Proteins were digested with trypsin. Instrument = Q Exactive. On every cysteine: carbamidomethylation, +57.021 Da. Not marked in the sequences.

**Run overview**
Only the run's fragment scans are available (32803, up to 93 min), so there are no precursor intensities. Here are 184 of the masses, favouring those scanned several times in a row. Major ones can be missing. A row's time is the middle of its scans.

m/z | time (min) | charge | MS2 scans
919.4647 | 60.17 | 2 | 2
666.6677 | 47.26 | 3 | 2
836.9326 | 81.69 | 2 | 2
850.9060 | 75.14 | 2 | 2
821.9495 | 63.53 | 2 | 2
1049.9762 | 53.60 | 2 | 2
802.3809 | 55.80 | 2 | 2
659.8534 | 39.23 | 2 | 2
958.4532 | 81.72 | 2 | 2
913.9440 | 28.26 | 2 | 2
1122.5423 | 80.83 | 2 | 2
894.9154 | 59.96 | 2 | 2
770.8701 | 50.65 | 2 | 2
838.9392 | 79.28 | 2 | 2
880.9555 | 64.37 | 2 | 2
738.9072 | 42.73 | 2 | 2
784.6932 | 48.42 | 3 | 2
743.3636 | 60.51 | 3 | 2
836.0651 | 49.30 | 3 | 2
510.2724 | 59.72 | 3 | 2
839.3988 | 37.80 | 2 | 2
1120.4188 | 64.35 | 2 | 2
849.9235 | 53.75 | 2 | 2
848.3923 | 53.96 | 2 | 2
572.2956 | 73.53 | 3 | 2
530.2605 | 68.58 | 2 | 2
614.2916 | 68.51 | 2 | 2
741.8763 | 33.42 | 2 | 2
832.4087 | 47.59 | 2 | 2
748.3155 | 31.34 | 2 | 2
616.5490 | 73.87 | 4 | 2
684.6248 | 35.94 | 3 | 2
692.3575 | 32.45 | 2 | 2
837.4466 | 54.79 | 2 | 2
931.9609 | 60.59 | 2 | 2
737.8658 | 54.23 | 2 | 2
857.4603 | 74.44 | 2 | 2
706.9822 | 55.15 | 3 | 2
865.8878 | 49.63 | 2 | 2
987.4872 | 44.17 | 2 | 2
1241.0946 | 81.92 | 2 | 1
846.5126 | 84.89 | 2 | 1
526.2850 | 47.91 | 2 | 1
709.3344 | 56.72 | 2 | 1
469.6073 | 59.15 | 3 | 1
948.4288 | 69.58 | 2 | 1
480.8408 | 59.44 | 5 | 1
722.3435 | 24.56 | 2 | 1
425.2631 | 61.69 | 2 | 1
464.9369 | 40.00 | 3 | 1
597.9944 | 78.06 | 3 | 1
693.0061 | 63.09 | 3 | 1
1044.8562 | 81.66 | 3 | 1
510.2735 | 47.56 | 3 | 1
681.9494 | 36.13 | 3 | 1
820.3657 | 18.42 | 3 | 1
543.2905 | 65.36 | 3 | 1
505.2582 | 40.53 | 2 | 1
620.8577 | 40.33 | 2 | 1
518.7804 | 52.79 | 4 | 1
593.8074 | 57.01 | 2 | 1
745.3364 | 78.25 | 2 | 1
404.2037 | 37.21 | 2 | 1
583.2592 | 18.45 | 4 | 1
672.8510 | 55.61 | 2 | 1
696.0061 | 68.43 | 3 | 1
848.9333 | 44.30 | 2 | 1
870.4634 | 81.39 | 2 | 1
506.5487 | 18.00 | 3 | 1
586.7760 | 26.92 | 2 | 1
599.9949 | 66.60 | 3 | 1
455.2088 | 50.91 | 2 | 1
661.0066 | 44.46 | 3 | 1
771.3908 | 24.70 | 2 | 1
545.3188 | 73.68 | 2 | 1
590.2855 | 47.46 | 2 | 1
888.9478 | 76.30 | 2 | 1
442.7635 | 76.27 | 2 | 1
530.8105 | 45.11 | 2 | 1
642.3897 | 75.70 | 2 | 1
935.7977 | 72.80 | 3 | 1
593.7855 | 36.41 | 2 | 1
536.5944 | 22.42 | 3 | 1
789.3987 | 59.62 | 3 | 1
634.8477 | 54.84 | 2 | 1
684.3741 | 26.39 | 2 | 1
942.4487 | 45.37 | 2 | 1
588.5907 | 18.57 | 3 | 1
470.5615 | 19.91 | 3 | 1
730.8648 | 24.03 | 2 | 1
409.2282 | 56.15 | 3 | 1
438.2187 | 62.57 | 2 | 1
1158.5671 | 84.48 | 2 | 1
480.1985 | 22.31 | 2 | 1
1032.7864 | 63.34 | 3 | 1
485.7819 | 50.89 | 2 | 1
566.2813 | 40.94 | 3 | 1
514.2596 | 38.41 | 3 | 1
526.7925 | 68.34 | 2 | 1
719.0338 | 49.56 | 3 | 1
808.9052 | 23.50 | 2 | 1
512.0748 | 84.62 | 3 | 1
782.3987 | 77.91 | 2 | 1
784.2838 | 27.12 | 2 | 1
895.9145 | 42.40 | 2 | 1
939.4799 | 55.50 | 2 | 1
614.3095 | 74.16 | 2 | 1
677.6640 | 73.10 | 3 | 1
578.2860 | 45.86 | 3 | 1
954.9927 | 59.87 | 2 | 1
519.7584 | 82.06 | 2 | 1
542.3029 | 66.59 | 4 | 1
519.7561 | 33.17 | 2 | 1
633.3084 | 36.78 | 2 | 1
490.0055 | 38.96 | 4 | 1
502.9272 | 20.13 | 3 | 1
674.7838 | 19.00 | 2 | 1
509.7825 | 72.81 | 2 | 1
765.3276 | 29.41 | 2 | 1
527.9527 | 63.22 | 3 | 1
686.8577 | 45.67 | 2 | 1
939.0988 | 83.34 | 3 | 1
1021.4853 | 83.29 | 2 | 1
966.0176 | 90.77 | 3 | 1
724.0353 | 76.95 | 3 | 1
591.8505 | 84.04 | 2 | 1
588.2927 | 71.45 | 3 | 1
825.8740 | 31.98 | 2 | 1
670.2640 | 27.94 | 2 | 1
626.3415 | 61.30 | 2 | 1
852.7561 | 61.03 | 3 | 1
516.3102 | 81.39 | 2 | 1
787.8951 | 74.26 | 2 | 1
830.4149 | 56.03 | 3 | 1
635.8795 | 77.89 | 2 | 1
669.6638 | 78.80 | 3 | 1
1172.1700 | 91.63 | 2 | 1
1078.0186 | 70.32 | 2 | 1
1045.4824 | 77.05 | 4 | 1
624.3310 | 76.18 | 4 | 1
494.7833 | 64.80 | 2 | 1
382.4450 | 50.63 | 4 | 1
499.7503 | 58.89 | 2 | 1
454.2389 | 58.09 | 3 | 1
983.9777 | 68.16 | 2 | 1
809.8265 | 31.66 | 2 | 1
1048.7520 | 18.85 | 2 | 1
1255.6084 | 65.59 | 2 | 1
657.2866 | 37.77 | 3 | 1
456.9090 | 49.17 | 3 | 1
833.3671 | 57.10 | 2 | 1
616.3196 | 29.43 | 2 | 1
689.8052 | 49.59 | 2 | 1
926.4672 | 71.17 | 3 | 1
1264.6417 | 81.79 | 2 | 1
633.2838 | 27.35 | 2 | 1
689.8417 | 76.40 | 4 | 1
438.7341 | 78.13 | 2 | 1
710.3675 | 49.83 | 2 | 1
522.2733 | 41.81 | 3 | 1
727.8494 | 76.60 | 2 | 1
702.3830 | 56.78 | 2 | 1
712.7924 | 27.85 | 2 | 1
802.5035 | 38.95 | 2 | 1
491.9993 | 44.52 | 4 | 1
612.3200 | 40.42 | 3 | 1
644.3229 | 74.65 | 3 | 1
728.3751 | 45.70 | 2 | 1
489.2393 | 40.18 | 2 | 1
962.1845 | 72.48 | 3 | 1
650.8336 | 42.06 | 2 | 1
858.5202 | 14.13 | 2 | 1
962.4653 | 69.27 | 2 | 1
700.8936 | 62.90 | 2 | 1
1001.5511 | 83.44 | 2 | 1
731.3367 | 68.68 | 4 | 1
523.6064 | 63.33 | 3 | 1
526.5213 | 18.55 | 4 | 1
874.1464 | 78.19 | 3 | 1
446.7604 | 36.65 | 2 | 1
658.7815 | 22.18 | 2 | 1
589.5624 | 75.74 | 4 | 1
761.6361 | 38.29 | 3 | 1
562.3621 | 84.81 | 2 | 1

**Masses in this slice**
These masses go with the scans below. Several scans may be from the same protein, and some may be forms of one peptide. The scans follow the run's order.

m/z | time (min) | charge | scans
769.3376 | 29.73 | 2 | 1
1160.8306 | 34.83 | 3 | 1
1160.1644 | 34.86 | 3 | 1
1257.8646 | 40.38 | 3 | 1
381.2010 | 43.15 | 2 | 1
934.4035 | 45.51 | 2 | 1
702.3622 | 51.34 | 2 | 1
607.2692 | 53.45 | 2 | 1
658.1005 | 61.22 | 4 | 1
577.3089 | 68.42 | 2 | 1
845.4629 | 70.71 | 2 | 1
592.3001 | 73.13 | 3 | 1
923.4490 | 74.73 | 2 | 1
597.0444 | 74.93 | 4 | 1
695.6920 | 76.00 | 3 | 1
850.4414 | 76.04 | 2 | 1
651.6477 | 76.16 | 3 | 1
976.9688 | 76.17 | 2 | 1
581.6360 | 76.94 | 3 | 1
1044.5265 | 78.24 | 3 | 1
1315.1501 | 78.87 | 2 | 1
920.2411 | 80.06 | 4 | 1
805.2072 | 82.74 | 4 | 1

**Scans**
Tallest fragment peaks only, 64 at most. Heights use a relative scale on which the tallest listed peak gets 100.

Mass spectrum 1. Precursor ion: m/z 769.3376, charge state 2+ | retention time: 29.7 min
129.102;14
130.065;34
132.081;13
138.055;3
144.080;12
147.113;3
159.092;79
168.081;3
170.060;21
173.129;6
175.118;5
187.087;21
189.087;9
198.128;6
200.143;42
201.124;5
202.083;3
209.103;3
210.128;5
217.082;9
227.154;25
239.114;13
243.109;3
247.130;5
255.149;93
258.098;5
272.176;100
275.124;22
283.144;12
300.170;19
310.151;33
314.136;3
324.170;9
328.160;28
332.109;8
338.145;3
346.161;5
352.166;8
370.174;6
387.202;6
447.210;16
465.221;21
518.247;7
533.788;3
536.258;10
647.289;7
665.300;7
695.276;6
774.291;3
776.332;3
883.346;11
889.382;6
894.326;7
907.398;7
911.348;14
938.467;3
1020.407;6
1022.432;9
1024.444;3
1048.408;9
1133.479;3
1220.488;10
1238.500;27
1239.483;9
Matched peaks: 328.16 [y3], 465.22 [y4], 536.26 [y5], 665.30 [y6], 907.40 [y8], 1022.43 [y9], 1238.50 [y11], 300.17 [b2], 387.20 [b3], 310.15 [y3-H2O], 447.21 [y4-H2O], 518.25 [y5-H2O], 647.29 [y6-H2O], 776.33 [y7-NH3], 889.38 [y8-H2O], 1220.49 [y11-H2O], 272.18 [a2], 173.13 [internal LS-CO], 189.09 [internal SE-CO], 201.12 [internal LS], 209.10 [internal AH], 217.08 [internal SE], 239.11 [internal HT], 243.11 [internal NQ], 247.13 [internal HH-CO], 275.12 [internal HH], 332.11 [internal SED], 338.15 [internal EAH], 346.16 [internal AHH], 159.09 [imm. W]
Match: WLSEDNQEAHHTA 99%

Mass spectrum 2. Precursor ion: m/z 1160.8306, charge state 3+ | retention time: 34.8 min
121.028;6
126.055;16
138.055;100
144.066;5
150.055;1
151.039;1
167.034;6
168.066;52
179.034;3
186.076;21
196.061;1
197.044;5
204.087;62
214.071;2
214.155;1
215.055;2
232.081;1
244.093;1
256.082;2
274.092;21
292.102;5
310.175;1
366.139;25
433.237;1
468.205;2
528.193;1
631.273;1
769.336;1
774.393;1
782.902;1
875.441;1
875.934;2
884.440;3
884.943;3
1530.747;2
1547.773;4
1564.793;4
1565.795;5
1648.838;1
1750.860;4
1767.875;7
Matched peaks: no ion series assigned
Match: unassigned

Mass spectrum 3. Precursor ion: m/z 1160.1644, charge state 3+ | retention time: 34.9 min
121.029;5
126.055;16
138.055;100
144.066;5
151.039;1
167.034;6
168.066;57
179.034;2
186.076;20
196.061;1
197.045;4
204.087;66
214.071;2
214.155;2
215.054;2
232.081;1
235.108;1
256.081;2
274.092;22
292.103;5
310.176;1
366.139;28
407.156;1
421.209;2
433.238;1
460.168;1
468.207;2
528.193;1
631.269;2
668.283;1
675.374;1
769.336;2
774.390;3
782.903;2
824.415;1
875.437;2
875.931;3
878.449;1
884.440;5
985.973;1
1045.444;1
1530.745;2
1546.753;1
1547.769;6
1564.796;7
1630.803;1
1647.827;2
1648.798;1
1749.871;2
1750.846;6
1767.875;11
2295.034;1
Matched peaks: no ion series assigned
Match: unassigned

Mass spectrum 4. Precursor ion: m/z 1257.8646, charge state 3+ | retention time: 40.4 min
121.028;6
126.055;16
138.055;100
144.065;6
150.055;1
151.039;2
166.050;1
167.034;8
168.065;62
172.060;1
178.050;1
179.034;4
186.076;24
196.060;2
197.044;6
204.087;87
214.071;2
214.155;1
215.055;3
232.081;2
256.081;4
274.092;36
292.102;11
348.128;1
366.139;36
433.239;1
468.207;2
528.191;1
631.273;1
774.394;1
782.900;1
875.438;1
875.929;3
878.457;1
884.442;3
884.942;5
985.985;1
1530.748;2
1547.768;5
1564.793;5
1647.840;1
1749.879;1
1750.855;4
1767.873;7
Matched peaks: no ion series assigned
Match: unidentified

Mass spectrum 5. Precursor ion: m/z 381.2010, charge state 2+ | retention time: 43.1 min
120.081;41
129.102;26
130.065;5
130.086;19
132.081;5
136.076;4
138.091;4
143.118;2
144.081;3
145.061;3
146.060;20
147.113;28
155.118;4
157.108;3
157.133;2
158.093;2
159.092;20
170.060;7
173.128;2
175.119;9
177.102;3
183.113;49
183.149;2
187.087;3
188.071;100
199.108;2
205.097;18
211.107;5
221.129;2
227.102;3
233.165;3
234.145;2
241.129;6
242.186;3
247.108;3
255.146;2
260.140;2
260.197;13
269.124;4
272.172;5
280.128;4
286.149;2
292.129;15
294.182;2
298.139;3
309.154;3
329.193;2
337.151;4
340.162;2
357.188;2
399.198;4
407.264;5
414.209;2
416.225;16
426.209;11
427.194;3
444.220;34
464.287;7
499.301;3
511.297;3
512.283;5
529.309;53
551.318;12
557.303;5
Matched peaks: no ion series assigned
Match: no peptide assigned

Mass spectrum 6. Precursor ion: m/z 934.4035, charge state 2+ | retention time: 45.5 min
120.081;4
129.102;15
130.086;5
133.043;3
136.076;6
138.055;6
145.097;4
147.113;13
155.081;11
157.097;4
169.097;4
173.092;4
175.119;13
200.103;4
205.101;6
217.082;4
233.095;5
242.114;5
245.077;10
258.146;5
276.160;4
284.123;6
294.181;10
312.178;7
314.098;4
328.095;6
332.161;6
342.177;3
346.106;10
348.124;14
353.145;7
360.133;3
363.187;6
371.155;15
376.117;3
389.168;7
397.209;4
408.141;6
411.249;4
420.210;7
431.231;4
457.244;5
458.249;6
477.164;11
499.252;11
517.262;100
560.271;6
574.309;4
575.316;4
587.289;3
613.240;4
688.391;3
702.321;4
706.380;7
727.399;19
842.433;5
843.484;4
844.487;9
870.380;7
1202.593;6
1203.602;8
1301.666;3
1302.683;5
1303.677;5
Matched peaks: 147.11 [y1], 363.19 [y3], 420.21 [y4], 517.26 [y5], 727.40 [y7], 842.43 [y8], 173.09 [b2], 389.17 [b4], 129.10 [y1-H2O], 130.09 [y1-NH3], 258.15 [y2-H2O], 499.25 [y5-H2O], 155.08 [b2-H2O], 284.12 [b3-H2O], 371.16 [b4-H2O], 145.10 [a2], 200.10 [internal AQ], 217.08 [internal ES], 242.11 [internal PGS], 360.13 [internal CAQ], 133.04 [imm. C(cam)], 136.08 [imm. Y]
Match: ATESDCAQYDPIPGSEK 99%

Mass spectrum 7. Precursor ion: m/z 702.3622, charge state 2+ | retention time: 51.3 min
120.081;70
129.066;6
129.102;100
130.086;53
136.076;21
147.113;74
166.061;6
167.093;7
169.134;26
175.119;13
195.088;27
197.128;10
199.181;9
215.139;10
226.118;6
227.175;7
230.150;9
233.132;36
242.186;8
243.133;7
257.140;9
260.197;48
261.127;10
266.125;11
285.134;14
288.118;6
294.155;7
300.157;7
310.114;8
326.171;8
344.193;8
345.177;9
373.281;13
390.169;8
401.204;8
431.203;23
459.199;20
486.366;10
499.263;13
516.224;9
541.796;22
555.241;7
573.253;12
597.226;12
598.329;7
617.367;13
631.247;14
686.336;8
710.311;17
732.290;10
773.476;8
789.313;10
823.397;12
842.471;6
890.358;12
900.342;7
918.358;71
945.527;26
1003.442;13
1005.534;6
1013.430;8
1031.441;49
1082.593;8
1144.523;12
Matched peaks: 147.11 [y1], 260.20 [y2], 373.28 [y3], 486.37 [y4], 773.48 [y7], 945.53 [y9], 1082.59 [y10], 541.80 [y10++], 459.20 [b4], 516.22 [b5], 631.25 [b6], 732.29 [b7], 789.31 [b8], 918.36 [b9], 1031.44 [b10], 1144.52 [b11], 129.10 [y1-H2O], 130.09 [y1-NH3], 242.19 [y2-H2O], 900.34 [b9-H2O], 1013.43 [b10-H2O], 431.20 [a4], 890.36 [a9], 1003.44 [a10], 167.09 [internal HG-CO], 195.09 [internal HG], 199.18 [internal LL-CO], 215.14 [internal EL-CO], 227.18 [internal LL], 243.13 [internal EL], 257.14 [internal FH-CO], 285.13 [internal FH], 288.12 [internal TGE], 300.16 [internal GEL], 310.11 [internal HGD], 401.20 [internal TGEL], 120.08 [imm. F]
Match: SSFHGDTGELLLK 99%

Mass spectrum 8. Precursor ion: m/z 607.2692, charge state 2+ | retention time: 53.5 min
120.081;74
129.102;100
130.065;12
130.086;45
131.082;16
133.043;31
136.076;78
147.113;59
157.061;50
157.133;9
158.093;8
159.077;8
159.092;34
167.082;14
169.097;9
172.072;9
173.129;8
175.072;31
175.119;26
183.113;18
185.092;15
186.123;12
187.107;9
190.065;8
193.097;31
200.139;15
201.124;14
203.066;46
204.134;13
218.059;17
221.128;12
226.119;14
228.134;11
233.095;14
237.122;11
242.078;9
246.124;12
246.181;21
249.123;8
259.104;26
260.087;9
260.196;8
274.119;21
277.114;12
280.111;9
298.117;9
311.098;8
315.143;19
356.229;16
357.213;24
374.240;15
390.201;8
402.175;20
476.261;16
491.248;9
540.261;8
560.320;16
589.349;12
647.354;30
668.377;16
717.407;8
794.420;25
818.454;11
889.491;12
Matched peaks: 147.11 [y1], 246.18 [y2], 374.24 [y3], 560.32 [y4], 647.35 [y5], 794.42 [y6], 203.07 [b2], 260.09 [b3], 129.10 [y1-H2O], 130.09 [y1-NH3], 356.23 [y3-H2O], 357.21 [y3-NH3], 242.08 [b3-H2O], 175.07 [a2], 402.18 [internal SWQ], 120.08 [imm. F], 133.04 [imm. C(cam)], 159.09 [imm. W]
Match: SDGCFSWQVK 99%

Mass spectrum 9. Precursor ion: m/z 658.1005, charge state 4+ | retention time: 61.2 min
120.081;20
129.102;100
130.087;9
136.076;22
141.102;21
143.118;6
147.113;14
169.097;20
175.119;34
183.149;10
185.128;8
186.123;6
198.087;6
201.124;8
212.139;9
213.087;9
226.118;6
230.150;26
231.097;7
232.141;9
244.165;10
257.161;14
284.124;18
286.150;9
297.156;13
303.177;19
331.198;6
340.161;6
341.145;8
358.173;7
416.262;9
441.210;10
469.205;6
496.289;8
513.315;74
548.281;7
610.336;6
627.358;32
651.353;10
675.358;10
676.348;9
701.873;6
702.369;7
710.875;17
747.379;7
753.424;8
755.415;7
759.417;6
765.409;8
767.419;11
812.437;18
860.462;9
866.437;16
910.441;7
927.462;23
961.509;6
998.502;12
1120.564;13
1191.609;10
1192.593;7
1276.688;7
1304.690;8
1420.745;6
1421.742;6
Matched peaks: 175.12 [y1], 303.18 [y2], 416.26 [y3], 513.32 [y4], 257.16 [y4++], 627.36 [y5], 755.42 [y6], 812.44 [y7], 927.46 [y8], 998.50 [y9], 548.28 [y10++], 230.15 [b2], 331.20 [b3], 675.36 [b12++], 1420.75 [b13], 710.88 [b13++], 767.42 [b14++], 286.15 [y2-NH3], 496.29 [y4-NH3], 610.34 [y5-NH3], 910.44 [y8-NH3], 1191.61 [y11-NH3], 212.14 [b2-H2O], 701.87 [b13-H2O++], 702.37 [b13-NH3++], 141.10 [internal PA-CO], 169.10 [internal PA], 185.13 [internal AI], 213.09 [internal TE-H2O], 231.10 [internal TE], 284.12 [internal PAN[+0.9840]], 340.16 [internal QNP], 341.15 [internal PAN[+0.9840]G], 469.21 [internal PAN[+0.9840]GQ], 120.08 [imm. F], 1421.74 [b13 M+1]
Match: TKTETITGFRVDAIPAN[+0.9840]GQNPIQR via the M+1 peak 90%

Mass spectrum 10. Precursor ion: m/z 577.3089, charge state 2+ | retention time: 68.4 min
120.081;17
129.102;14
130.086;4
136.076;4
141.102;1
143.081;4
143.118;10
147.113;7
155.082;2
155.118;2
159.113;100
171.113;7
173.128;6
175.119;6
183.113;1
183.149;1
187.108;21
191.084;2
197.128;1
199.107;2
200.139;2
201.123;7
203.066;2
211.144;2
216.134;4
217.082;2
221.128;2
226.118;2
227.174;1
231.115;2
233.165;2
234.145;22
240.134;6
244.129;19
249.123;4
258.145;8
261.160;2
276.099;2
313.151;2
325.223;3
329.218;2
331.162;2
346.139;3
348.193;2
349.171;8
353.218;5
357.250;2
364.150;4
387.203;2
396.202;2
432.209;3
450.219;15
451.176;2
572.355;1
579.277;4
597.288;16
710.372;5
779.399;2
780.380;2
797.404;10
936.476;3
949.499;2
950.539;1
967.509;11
Matched peaks: no ion series assigned
Match: not identified

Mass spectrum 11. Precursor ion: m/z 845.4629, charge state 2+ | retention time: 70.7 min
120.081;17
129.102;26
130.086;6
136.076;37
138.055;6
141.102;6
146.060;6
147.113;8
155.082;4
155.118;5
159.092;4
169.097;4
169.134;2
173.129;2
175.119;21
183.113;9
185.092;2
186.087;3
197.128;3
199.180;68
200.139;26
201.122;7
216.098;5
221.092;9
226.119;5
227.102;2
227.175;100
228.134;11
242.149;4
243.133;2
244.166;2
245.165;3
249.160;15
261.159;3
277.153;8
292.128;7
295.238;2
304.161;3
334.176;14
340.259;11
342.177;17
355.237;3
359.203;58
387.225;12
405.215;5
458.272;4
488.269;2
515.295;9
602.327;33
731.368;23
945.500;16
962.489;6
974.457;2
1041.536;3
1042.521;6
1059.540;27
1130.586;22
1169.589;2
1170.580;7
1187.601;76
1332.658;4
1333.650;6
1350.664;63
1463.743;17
Matched peaks: no ion series assigned
Match: not identified

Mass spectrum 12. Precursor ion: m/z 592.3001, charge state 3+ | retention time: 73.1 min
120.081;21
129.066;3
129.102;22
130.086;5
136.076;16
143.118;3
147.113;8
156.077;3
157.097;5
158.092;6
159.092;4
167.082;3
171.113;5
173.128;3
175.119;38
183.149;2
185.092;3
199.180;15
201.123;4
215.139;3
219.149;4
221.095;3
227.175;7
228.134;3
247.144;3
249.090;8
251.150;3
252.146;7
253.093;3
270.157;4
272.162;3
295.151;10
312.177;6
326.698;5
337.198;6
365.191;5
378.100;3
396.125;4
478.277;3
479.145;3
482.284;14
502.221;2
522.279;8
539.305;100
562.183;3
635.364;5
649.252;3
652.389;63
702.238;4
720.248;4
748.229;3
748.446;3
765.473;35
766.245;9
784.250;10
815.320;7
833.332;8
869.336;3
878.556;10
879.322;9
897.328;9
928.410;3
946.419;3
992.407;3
Matched peaks: 175.12 [y1], 312.18 [y2], 482.28 [y4], 539.31 [y5], 270.16 [y5++], 652.39 [y6], 326.70 [y6++], 765.47 [y7], 878.56 [y8], 249.09 [b2], 396.13 [b3], 784.25 [b7], 897.33 [b8], 158.09 [y1-NH3], 295.15 [y2-NH3], 522.28 [y5-NH3], 635.36 [y6-NH3], 748.45 [y7-NH3], 185.09 [b2-CH4SO], 562.18 [b5-CH4SO], 720.25 [b7-CH4SO], 766.25 [b7-H2O], 833.33 [b8-CH4SO], 879.32 [b8-H2O], 946.42 [b9-CH4SO], 992.41 [b9-H2O], 221.10 [a2], 869.34 [a8], 143.12 [internal GL-CO], 171.11 [internal GL], 199.18 [internal LL-CO], 227.18 [internal LL], 228.13 [internal IGG], 251.15 [internal LH], 272.16 [internal TGL], 365.19 [internal GGLH], 479.15 [internal TM[+15.9949]DD]
Match: M[+15.9949]TM[+15.9949]DDTGLLLIGGLHR 99%

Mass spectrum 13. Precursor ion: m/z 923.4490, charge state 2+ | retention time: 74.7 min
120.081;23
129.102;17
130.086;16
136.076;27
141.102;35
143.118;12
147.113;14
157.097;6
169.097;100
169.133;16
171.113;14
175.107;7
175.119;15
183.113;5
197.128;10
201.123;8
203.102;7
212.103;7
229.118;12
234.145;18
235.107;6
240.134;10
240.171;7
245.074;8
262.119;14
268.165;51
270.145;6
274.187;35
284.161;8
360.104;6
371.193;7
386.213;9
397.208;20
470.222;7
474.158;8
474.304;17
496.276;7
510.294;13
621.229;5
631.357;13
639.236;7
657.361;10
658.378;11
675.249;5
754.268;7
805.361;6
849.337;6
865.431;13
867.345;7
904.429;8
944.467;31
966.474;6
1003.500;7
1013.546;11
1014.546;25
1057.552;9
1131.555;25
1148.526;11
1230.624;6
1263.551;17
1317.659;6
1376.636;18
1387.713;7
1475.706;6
Matched peaks: 147.11 [y1], 234.15 [y2], 397.21 [y3], 510.29 [y4], 657.36 [y5], 1148.53 [y10], 1263.55 [y11], 1376.64 [y12], 1475.71 [y13], 203.10 [b2], 371.19 [b4], 129.10 [y1-H2O], 130.09 [y1-NH3], 175.11 [a2], 268.17 [internal PAV], 270.15 [internal TPA], 496.28 [internal PAVLD], 120.08 [imm. F], 136.08 [imm. Y]
Match: TTPAVLDSD[-18.0106]GSYFLYSK 40%; alternatively TTPAVLDS[-18.0106]DGSYFLYSK 20%; alternatively TTPAVLDSDGS[-18.0106]YFLYSK 20%; alternatively TTPAVLD[-18.0106]SDGSYFLYSK 5%
The doubt is over which residue is modified.

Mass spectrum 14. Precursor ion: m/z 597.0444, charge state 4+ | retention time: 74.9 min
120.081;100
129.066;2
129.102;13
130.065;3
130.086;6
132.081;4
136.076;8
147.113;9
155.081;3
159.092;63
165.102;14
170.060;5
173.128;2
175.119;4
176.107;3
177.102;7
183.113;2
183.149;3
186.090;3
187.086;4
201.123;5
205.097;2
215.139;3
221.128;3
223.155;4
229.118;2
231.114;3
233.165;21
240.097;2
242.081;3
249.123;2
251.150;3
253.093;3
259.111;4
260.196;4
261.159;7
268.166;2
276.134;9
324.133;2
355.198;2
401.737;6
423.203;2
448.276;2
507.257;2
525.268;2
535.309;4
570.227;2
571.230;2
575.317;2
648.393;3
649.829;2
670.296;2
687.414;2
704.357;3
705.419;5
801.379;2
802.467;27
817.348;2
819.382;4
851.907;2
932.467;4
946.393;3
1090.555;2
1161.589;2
Matched peaks: 147.11 [y1], 260.20 [y2], 1090.56 [y9], 1161.59 [y10], 649.83 [y11++], 801.38 [y14++], 851.91 [y15++], 276.13 [b2], 423.20 [b3], 129.10 [y1-H2O], 130.09 [y1-NH3], 259.11 [b2-NH3], 120.08 [imm. F]
Match: FQFLFTSSEHACKDLENALK 99%

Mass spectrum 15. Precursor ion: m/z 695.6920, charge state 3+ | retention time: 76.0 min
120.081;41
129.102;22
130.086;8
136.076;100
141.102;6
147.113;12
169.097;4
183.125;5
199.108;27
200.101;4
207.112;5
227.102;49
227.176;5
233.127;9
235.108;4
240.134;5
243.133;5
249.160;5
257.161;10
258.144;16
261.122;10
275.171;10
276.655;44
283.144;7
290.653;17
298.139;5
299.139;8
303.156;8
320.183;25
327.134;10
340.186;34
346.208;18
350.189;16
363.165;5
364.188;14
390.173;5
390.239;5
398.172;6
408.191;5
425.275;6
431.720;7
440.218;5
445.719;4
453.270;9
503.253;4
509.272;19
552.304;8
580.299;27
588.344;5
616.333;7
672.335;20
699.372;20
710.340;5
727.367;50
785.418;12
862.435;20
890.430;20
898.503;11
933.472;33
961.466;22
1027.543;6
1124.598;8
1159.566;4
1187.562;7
Matched peaks: 147.11 [y1], 275.17 [y2], 346.21 [y3], 509.27 [y4], 672.34 [y5], 785.42 [y6], 898.50 [y7], 1027.54 [y8], 1124.60 [y9], 183.13 [b1], 320.18 [b2], 580.30 [b4], 290.65 [b4++], 727.37 [b5], 364.19 [b5++], 890.43 [b6], 445.72 [b6++], 961.47 [b7], 1187.56 [b9], 129.10 [y1-H2O], 130.09 [y1-NH3], 257.16 [y2-H2O], 258.14 [y2-NH3], 303.16 [b2-NH3], 710.34 [b5-NH3], 552.30 [a4], 699.37 [a5], 862.44 [a6], 933.47 [a7], 1159.57 [a9], 141.10 [internal AP-CO], 169.10 [internal AP], 199.11 [internal PE-CO], 200.10 [internal AQ], 207.11 [internal YA-CO], 227.10 [internal PE], 227.18 [internal LL], 233.13 [internal PY-CO], 235.11 [internal YA], 243.13 [internal EL], 261.12 [internal PY], 298.14 [internal APE], 299.14 [internal YY-CO], 327.13 [internal YY], 340.19 [internal PEL], 363.17 [internal YAQ], 390.24 [internal LLY], 398.17 [internal YYA], 408.19 [internal PYF], 440.22 [internal LYY], 453.27 [internal PELL], 616.33 [internal PELLY], 120.08 [imm. F], 136.08 [imm. Y]
Match: [+26.0157]-RHPYFYAPELLYYAQK 90%

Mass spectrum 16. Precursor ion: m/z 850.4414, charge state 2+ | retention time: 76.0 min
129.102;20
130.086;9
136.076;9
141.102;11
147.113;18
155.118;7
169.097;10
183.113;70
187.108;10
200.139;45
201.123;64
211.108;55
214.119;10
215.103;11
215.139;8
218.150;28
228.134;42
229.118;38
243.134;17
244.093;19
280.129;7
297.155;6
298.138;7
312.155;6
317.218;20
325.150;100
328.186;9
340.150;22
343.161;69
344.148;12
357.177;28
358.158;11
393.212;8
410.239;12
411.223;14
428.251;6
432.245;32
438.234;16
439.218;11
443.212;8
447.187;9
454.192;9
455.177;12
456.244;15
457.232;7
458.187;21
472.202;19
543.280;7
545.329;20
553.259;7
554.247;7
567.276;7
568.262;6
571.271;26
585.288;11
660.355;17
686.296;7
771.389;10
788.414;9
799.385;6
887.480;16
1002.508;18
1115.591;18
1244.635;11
Matched peaks: 147.11 [y1], 218.15 [y2], 317.22 [y3], 432.25 [y4], 545.33 [y5], 660.36 [y6], 788.41 [y7], 887.48 [y8], 1002.51 [y9], 1115.59 [y10], 1244.64 [y11], 229.12 [b2], 343.16 [b3], 456.24 [b4], 585.29 [b5], 129.10 [y1-H2O], 130.09 [y1-NH3], 200.14 [y2-H2O], 771.39 [y7-NH3], 211.11 [b2-H2O], 325.15 [b3-H2O], 438.23 [b4-H2O], 439.22 [b4-NH3], 567.28 [b5-H2O], 568.26 [b5-NH3], 201.12 [a2], 428.25 [a4], 187.11 [internal DV-CO], 214.12 [internal VN], 215.10 [internal DV], 215.14 [internal LE-CO], 228.13 [internal NL], 243.13 [internal LE], 244.09 [internal QD], 328.19 [internal LDV], 340.15 [internal ELD-H2O], 344.15 [internal DID], 357.18 [internal NLE], 358.16 [internal ELD], 443.21 [internal DIDV], 457.23 [internal ELDV], 458.19 [internal DVQD], 472.20 [internal QDID]
Match: EVNLELDVQDIDVAK 99%

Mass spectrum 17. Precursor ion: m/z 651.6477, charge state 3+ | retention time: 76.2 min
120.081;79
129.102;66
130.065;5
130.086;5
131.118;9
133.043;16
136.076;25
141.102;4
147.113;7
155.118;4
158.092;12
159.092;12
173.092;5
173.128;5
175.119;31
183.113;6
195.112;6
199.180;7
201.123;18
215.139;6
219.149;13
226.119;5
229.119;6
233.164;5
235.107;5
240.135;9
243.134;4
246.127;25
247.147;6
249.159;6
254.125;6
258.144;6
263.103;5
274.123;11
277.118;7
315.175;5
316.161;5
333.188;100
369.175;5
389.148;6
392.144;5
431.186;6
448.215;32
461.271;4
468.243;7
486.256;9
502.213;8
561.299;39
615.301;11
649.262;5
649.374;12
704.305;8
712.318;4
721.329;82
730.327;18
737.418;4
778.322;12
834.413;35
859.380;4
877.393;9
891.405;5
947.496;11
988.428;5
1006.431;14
Matched peaks: 175.12 [y1], 333.19 [y3], 448.22 [y4], 561.30 [y5], 721.33 [y6], 834.41 [y7], 947.50 [y8], 229.12 [b2], 486.26 [b4], 615.30 [b5], 730.33 [b6], 877.39 [b7], 1006.43 [b8], 158.09 [y1-NH3], 315.18 [y3-H2O], 316.16 [y3-NH3], 431.19 [y4-NH3], 704.31 [y6-NH3], 468.24 [b4-H2O], 712.32 [b6-H2O], 859.38 [b7-H2O], 988.43 [b8-H2O], 201.12 [a2], 215.14 [internal EL-CO], 235.11 [internal DF-CO], 240.14 [internal KE-H2O], 243.13 [internal EL], 246.13 [internal LC-CO], 258.14 [internal KE], 263.10 [internal DF], 274.12 [internal LC], 277.12 [internal FE], 389.15 [internal CLD], 392.14 [internal EDF], 502.21 [internal KEED], 120.08 [imm. F], 133.04 [imm. C(cam)]
Match: DLKEEDFELLCLDGTR 99%

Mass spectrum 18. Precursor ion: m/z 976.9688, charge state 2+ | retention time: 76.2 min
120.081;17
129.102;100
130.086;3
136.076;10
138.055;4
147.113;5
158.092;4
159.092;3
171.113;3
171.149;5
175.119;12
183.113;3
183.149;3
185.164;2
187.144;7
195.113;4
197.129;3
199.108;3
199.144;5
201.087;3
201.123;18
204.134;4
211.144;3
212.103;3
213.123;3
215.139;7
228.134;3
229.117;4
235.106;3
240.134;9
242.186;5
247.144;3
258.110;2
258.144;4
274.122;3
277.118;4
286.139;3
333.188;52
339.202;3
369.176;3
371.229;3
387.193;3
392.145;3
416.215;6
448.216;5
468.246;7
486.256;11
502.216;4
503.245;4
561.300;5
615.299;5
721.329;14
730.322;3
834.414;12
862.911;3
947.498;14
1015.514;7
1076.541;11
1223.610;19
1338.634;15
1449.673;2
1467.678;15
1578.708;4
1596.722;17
Same neutral mass as scan 17, at another charge and at about the same time. Shared peaks include scan 17's b6, y1, y3, y4, y5, y6, y7 and y8.
Matched peaks: 175.12 [y1], 333.19 [y3], 448.22 [y4], 561.30 [y5], 721.33 [y6], 834.41 [y7], 947.50 [y8], 1076.54 [y9], 1223.61 [y10], 1338.63 [y11], 1467.68 [y12], 1596.72 [y13], 862.91 [y14++], 229.12 [b2], 486.26 [b4], 615.30 [b5], 730.32 [b6], 158.09 [y1-NH3], 1449.67 [y12-H2O], 1578.71 [y13-H2O], 339.20 [b3-H2O], 468.25 [b4-H2O], 201.12 [a2], 240.13 [internal KE-H2O], 242.19 [internal LK], 258.14 [internal KE], 274.12 [internal LC], 277.12 [internal FE], 286.14 [internal LDG], 371.23 [internal LKE], 392.15 [internal EDF], 502.22 [internal KEED], 120.08 [imm. F]
Match: DLKEEDFELLCLDGTR 99%

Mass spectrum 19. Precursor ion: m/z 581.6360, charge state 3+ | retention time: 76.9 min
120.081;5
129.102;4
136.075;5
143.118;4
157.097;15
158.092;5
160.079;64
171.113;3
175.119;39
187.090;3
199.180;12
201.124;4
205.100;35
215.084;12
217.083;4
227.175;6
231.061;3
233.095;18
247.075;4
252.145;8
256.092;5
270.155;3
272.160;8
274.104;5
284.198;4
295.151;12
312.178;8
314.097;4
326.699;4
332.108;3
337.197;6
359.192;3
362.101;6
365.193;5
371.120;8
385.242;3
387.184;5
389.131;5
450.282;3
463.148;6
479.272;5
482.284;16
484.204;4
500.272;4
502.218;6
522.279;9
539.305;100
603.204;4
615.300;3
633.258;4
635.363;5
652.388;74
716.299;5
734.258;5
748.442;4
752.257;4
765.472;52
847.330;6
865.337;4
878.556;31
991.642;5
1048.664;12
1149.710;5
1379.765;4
Compared with scan 12, the neutral mass is about 31.99 Da lighter. Recurring here: scan 12's y2, y4, y5, y5++, y6, y6++, y7 and y8. Shifted by that mass: that scan's b7 to 752.26, b8 to 865.34.
Matched peaks: 175.12 [y1], 312.18 [y2], 482.28 [y4], 539.31 [y5], 270.16 [y5++], 652.39 [y6], 326.70 [y6++], 765.47 [y7], 878.56 [y8], 991.64 [y9], 1048.66 [y10], 1149.71 [y11], 1379.77 [y13], 233.10 [b2], 752.26 [b7], 865.34 [b8], 158.09 [y1-NH3], 295.15 [y2-NH3], 522.28 [y5-NH3], 635.36 [y6-NH3], 748.44 [y7-NH3], 215.08 [b2-H2O], 847.33 [b8-H2O], 205.10 [a2], 143.12 [internal GL-CO], 171.11 [internal GL], 199.18 [internal LL-CO], 217.08 [internal DT], 227.18 [internal LL], 231.06 [internal DD], 247.08 [internal MD], 256.09 [internal DTG-H2O], 272.16 [internal TGL], 274.10 [internal DTG], 284.20 [internal GLL], 314.10 [internal DDT-H2O], 332.11 [internal DDT], 362.10 [internal MDD], 365.19 [internal GGLH], 385.24 [internal TGLL], 389.13 [internal DDTG], 463.15 [internal TMDD]
Match: MTMDDTGLLLIGGLHR 99%

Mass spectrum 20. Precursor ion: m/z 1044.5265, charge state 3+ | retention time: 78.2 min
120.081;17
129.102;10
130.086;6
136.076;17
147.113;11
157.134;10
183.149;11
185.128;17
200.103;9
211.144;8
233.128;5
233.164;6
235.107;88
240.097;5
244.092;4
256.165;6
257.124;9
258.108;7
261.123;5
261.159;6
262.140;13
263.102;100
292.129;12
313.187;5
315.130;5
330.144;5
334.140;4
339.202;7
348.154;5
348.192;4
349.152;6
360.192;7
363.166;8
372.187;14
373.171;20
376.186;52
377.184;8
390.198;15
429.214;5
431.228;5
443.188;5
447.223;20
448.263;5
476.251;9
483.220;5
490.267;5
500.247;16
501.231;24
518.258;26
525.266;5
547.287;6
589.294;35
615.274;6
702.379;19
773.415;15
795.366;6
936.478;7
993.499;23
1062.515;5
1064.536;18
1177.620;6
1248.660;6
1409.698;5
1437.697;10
Matched peaks: 147.11 [y1], 262.14 [y2], 390.20 [y3], 589.29 [y5], 702.38 [y6], 773.42 [y7], 936.48 [y8], 993.50 [y9], 1064.54 [y10], 1177.62 [y11], 1248.66 [y12], 263.10 [b2], 376.19 [b3], 447.22 [b4], 518.26 [b5], 795.37 [b7], 1437.70 [b12], 129.10 [y1-H2O], 130.09 [y1-NH3], 372.19 [y3-H2O], 373.17 [y3-NH3], 501.23 [y4-NH3], 429.21 [b4-H2O], 500.25 [b5-H2O], 615.27 [b6-NH3], 235.11 [a2], 348.19 [a3], 490.27 [a5], 1409.70 [a12], 157.13 [internal LA-CO], 185.13 [internal LA], 200.10 [internal AQ], 233.13 [internal PY-CO], 233.16 [internal FL-CO], 244.09 [internal QD], 256.17 [internal LAA], 257.12 [internal QQ], 261.12 [internal PY], 261.16 [internal FL], 292.13 [internal AGY], 313.19 [internal LAQ], 330.14 [internal PYS-H2O], 348.15 [internal PYS], 349.15 [internal ANY], 363.17 [internal AGYA], 443.19 [internal AQQD], 120.08 [imm. F], 136.08 [imm. Y]
Match: DFLAANYMNLQRPYSVAIAGYALAQQDK 99%

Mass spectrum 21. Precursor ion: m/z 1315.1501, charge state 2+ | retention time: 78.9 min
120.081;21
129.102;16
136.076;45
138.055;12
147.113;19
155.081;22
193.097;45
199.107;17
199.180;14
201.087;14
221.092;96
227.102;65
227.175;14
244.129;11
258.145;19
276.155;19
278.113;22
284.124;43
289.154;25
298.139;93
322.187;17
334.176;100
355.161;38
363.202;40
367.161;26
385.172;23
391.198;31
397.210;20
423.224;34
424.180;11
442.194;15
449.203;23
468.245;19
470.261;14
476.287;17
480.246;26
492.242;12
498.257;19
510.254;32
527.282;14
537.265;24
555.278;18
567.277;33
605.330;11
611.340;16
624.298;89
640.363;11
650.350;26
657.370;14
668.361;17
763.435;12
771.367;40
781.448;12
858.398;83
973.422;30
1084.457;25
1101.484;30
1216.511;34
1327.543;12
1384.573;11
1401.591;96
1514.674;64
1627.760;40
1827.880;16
Matched peaks: 147.11 [y1], 276.16 [y2], 423.22 [y3], 510.25 [y4], 567.28 [y5], 624.30 [y6], 771.37 [y7], 858.40 [y8], 973.42 [y9], 1101.48 [y10], 1216.51 [y11], 1401.59 [y13], 1514.67 [y14], 1627.76 [y15], 1827.88 [y17], 221.09 [b2], 334.18 [b3], 129.10 [y1-H2O], 258.15 [y2-H2O], 492.24 [y4-H2O], 1084.46 [y10-NH3], 1327.54 [y12-NH3], 1384.57 [y13-NH3], 193.10 [a2], 155.08 [internal GP], 199.11 [internal PE-CO], 199.18 [internal IL-CO], 201.09 [internal EA], 227.10 [internal PE], 227.18 [internal IL], 284.12 [internal GPE], 298.14 [internal PEA], 355.16 [internal GPEA], 385.17 [internal PEAS], 397.21 [internal LGPE], 498.26 [internal PEASI], 611.34 [internal PEASII], 120.08 [imm. F], 136.08 [imm. Y]
Match: GYILGPEASIILGQDQDSFGGSFEK via the M+1 peak 99%

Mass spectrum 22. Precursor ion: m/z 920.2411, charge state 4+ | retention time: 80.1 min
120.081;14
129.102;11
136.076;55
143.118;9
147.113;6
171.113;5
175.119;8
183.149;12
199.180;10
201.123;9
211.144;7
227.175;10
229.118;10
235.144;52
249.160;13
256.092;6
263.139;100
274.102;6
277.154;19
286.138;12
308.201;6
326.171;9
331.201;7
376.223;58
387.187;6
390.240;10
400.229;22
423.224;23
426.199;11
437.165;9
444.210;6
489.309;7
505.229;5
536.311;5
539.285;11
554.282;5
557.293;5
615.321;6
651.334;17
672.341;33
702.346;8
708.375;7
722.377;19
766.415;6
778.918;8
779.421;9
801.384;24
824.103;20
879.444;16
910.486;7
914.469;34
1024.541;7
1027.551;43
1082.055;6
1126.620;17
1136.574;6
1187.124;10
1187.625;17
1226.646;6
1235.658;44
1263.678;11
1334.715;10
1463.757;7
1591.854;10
Matched peaks: 175.12 [y1], 400.23 [y4], 615.32 [y6], 672.34 [y7], 801.38 [y8], 914.47 [y9], 1027.55 [y10], 1126.62 [y11], 1263.68 [y12], 1334.72 [y13], 1463.76 [y14], 1591.85 [y15], 910.49 [y17++], 1024.54 [y19++], 1082.06 [y20++], 1187.12 [y22++], 1235.66 [y23++], 824.10 [y23+++], 263.14 [b2], 376.22 [b3], 489.31 [b4], 1226.65 [y23-H2O++], 235.14 [a2], 143.12 [internal LG-CO], 171.11 [internal LG], 183.15 [internal LP-CO], 199.18 [internal LL-CO], 201.12 [internal DL-CO], 211.14 [internal LP], 227.18 [internal LL], 229.12 [internal DL], 249.16 [internal YL-CO], 256.09 [internal GTD-H2O], 274.10 [internal GTD], 277.15 [internal YL], 286.14 [internal DLG], 326.17 [internal PID], 387.19 [internal GTDL], 390.24 [internal YLL], 423.22 [internal PPID], 437.17 [internal YGTD], 444.21 [internal DKEA], 536.31 [internal PPIDL], 554.28 [internal PIDLD], 651.33 [internal PPIDLD], 136.08 [imm. Y], 1187.63 [y22++ M+1]
Match: VYLLYGTDLGLPPIDLDLDKEAHVILEGSQPAGR 99%

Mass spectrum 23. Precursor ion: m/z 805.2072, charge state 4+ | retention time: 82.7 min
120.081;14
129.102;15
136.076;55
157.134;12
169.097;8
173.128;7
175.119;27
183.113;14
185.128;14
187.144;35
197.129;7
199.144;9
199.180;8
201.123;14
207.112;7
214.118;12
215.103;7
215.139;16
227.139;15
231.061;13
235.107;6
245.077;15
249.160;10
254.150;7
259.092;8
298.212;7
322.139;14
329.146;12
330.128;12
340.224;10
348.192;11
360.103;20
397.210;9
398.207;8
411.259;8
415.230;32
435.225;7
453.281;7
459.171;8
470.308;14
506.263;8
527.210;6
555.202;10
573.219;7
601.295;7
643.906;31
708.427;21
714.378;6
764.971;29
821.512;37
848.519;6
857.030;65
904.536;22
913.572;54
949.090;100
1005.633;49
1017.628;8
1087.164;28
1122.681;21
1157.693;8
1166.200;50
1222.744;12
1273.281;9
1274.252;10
Matched peaks: 175.12 [y1], 470.31 [y4], 904.54 [y8], 1017.63 [y9], 643.91 [y11++], 764.97 [y13++], 821.51 [y14++], 857.03 [y15++], 913.57 [y16++], 949.09 [y17++], 1005.63 [y18++], 1087.16 [y19++], 1122.68 [y20++], 1166.20 [y21++], 1222.74 [y22++], 214.12 [b3], 329.15 [b4], 573.22 [b6], 453.28 [y4-NH3], 848.52 [y15-NH3++], 1157.69 [y21-NH3++], 555.20 [b6-H2O], 157.13 [internal IA-CO], 173.13 [internal VT-CO], 183.11 [internal VT-H2O], 185.13 [internal IA], 187.14 [internal TL-CO], 197.13 [internal PV], 199.14 [internal VV], 201.12 [internal VT], 207.11 [internal AY-CO], 215.10 [internal VD], 215.14 [internal TL], 231.06 [internal DD], 235.11 [internal AY], 245.08 [internal DE], 298.21 [internal IAI], 322.14 [internal SAY], 330.13 [internal VDD], 348.19 [internal AYI], 360.10 [internal DDE], 411.26 [internal LPVT], 435.23 [internal LSAY], 459.17 [internal VDDE], 136.08 [imm. Y]
Match: GGVDDEVTLSAYIAIALLEIRLPVTHPVVR via the M+1 peak 99%

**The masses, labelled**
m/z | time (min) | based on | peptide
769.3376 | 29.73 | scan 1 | WLSEDNQEAHHTA
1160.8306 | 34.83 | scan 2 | no label
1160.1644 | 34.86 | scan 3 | no label
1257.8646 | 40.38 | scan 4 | no label
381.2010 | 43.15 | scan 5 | no label
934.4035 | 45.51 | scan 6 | ATESDCAQYDPIPGSEK
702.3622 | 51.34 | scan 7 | SSFHGDTGELLLK
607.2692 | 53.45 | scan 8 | SDGCFSWQVK
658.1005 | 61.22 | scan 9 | TKTETITGFRVDAIPAN[+0.9840]GQNPIQR via the M+1 peak
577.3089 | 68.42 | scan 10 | no label
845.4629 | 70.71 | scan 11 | no label
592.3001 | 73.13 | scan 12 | M[+15.9949]TM[+15.9949]DDTGLLLIGGLHR
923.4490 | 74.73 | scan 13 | TTPAVLDSD[-18.0106]GSYFLYSK (site uncertain)
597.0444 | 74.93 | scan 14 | FQFLFTSSEHACKDLENALK
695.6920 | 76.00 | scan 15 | [+26.0157]-RHPYFYAPELLYYAQK
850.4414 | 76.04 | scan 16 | EVNLELDVQDIDVAK
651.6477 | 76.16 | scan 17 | DLKEEDFELLCLDGTR
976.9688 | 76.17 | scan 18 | DLKEEDFELLCLDGTR
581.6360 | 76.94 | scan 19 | MTMDDTGLLLIGGLHR
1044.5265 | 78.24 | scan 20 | DFLAANYMNLQRPYSVAIAGYALAQQDK
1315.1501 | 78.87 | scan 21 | GYILGPEASIILGQDQDSFGGSFEK via the M+1 peak
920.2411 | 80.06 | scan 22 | VYLLYGTDLGLPPIDLDLDKEAHVILEGSQPAGR
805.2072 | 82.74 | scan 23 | GGVDDEVTLSAYIAIALLEIRLPVTHPVVR via the M+1 peak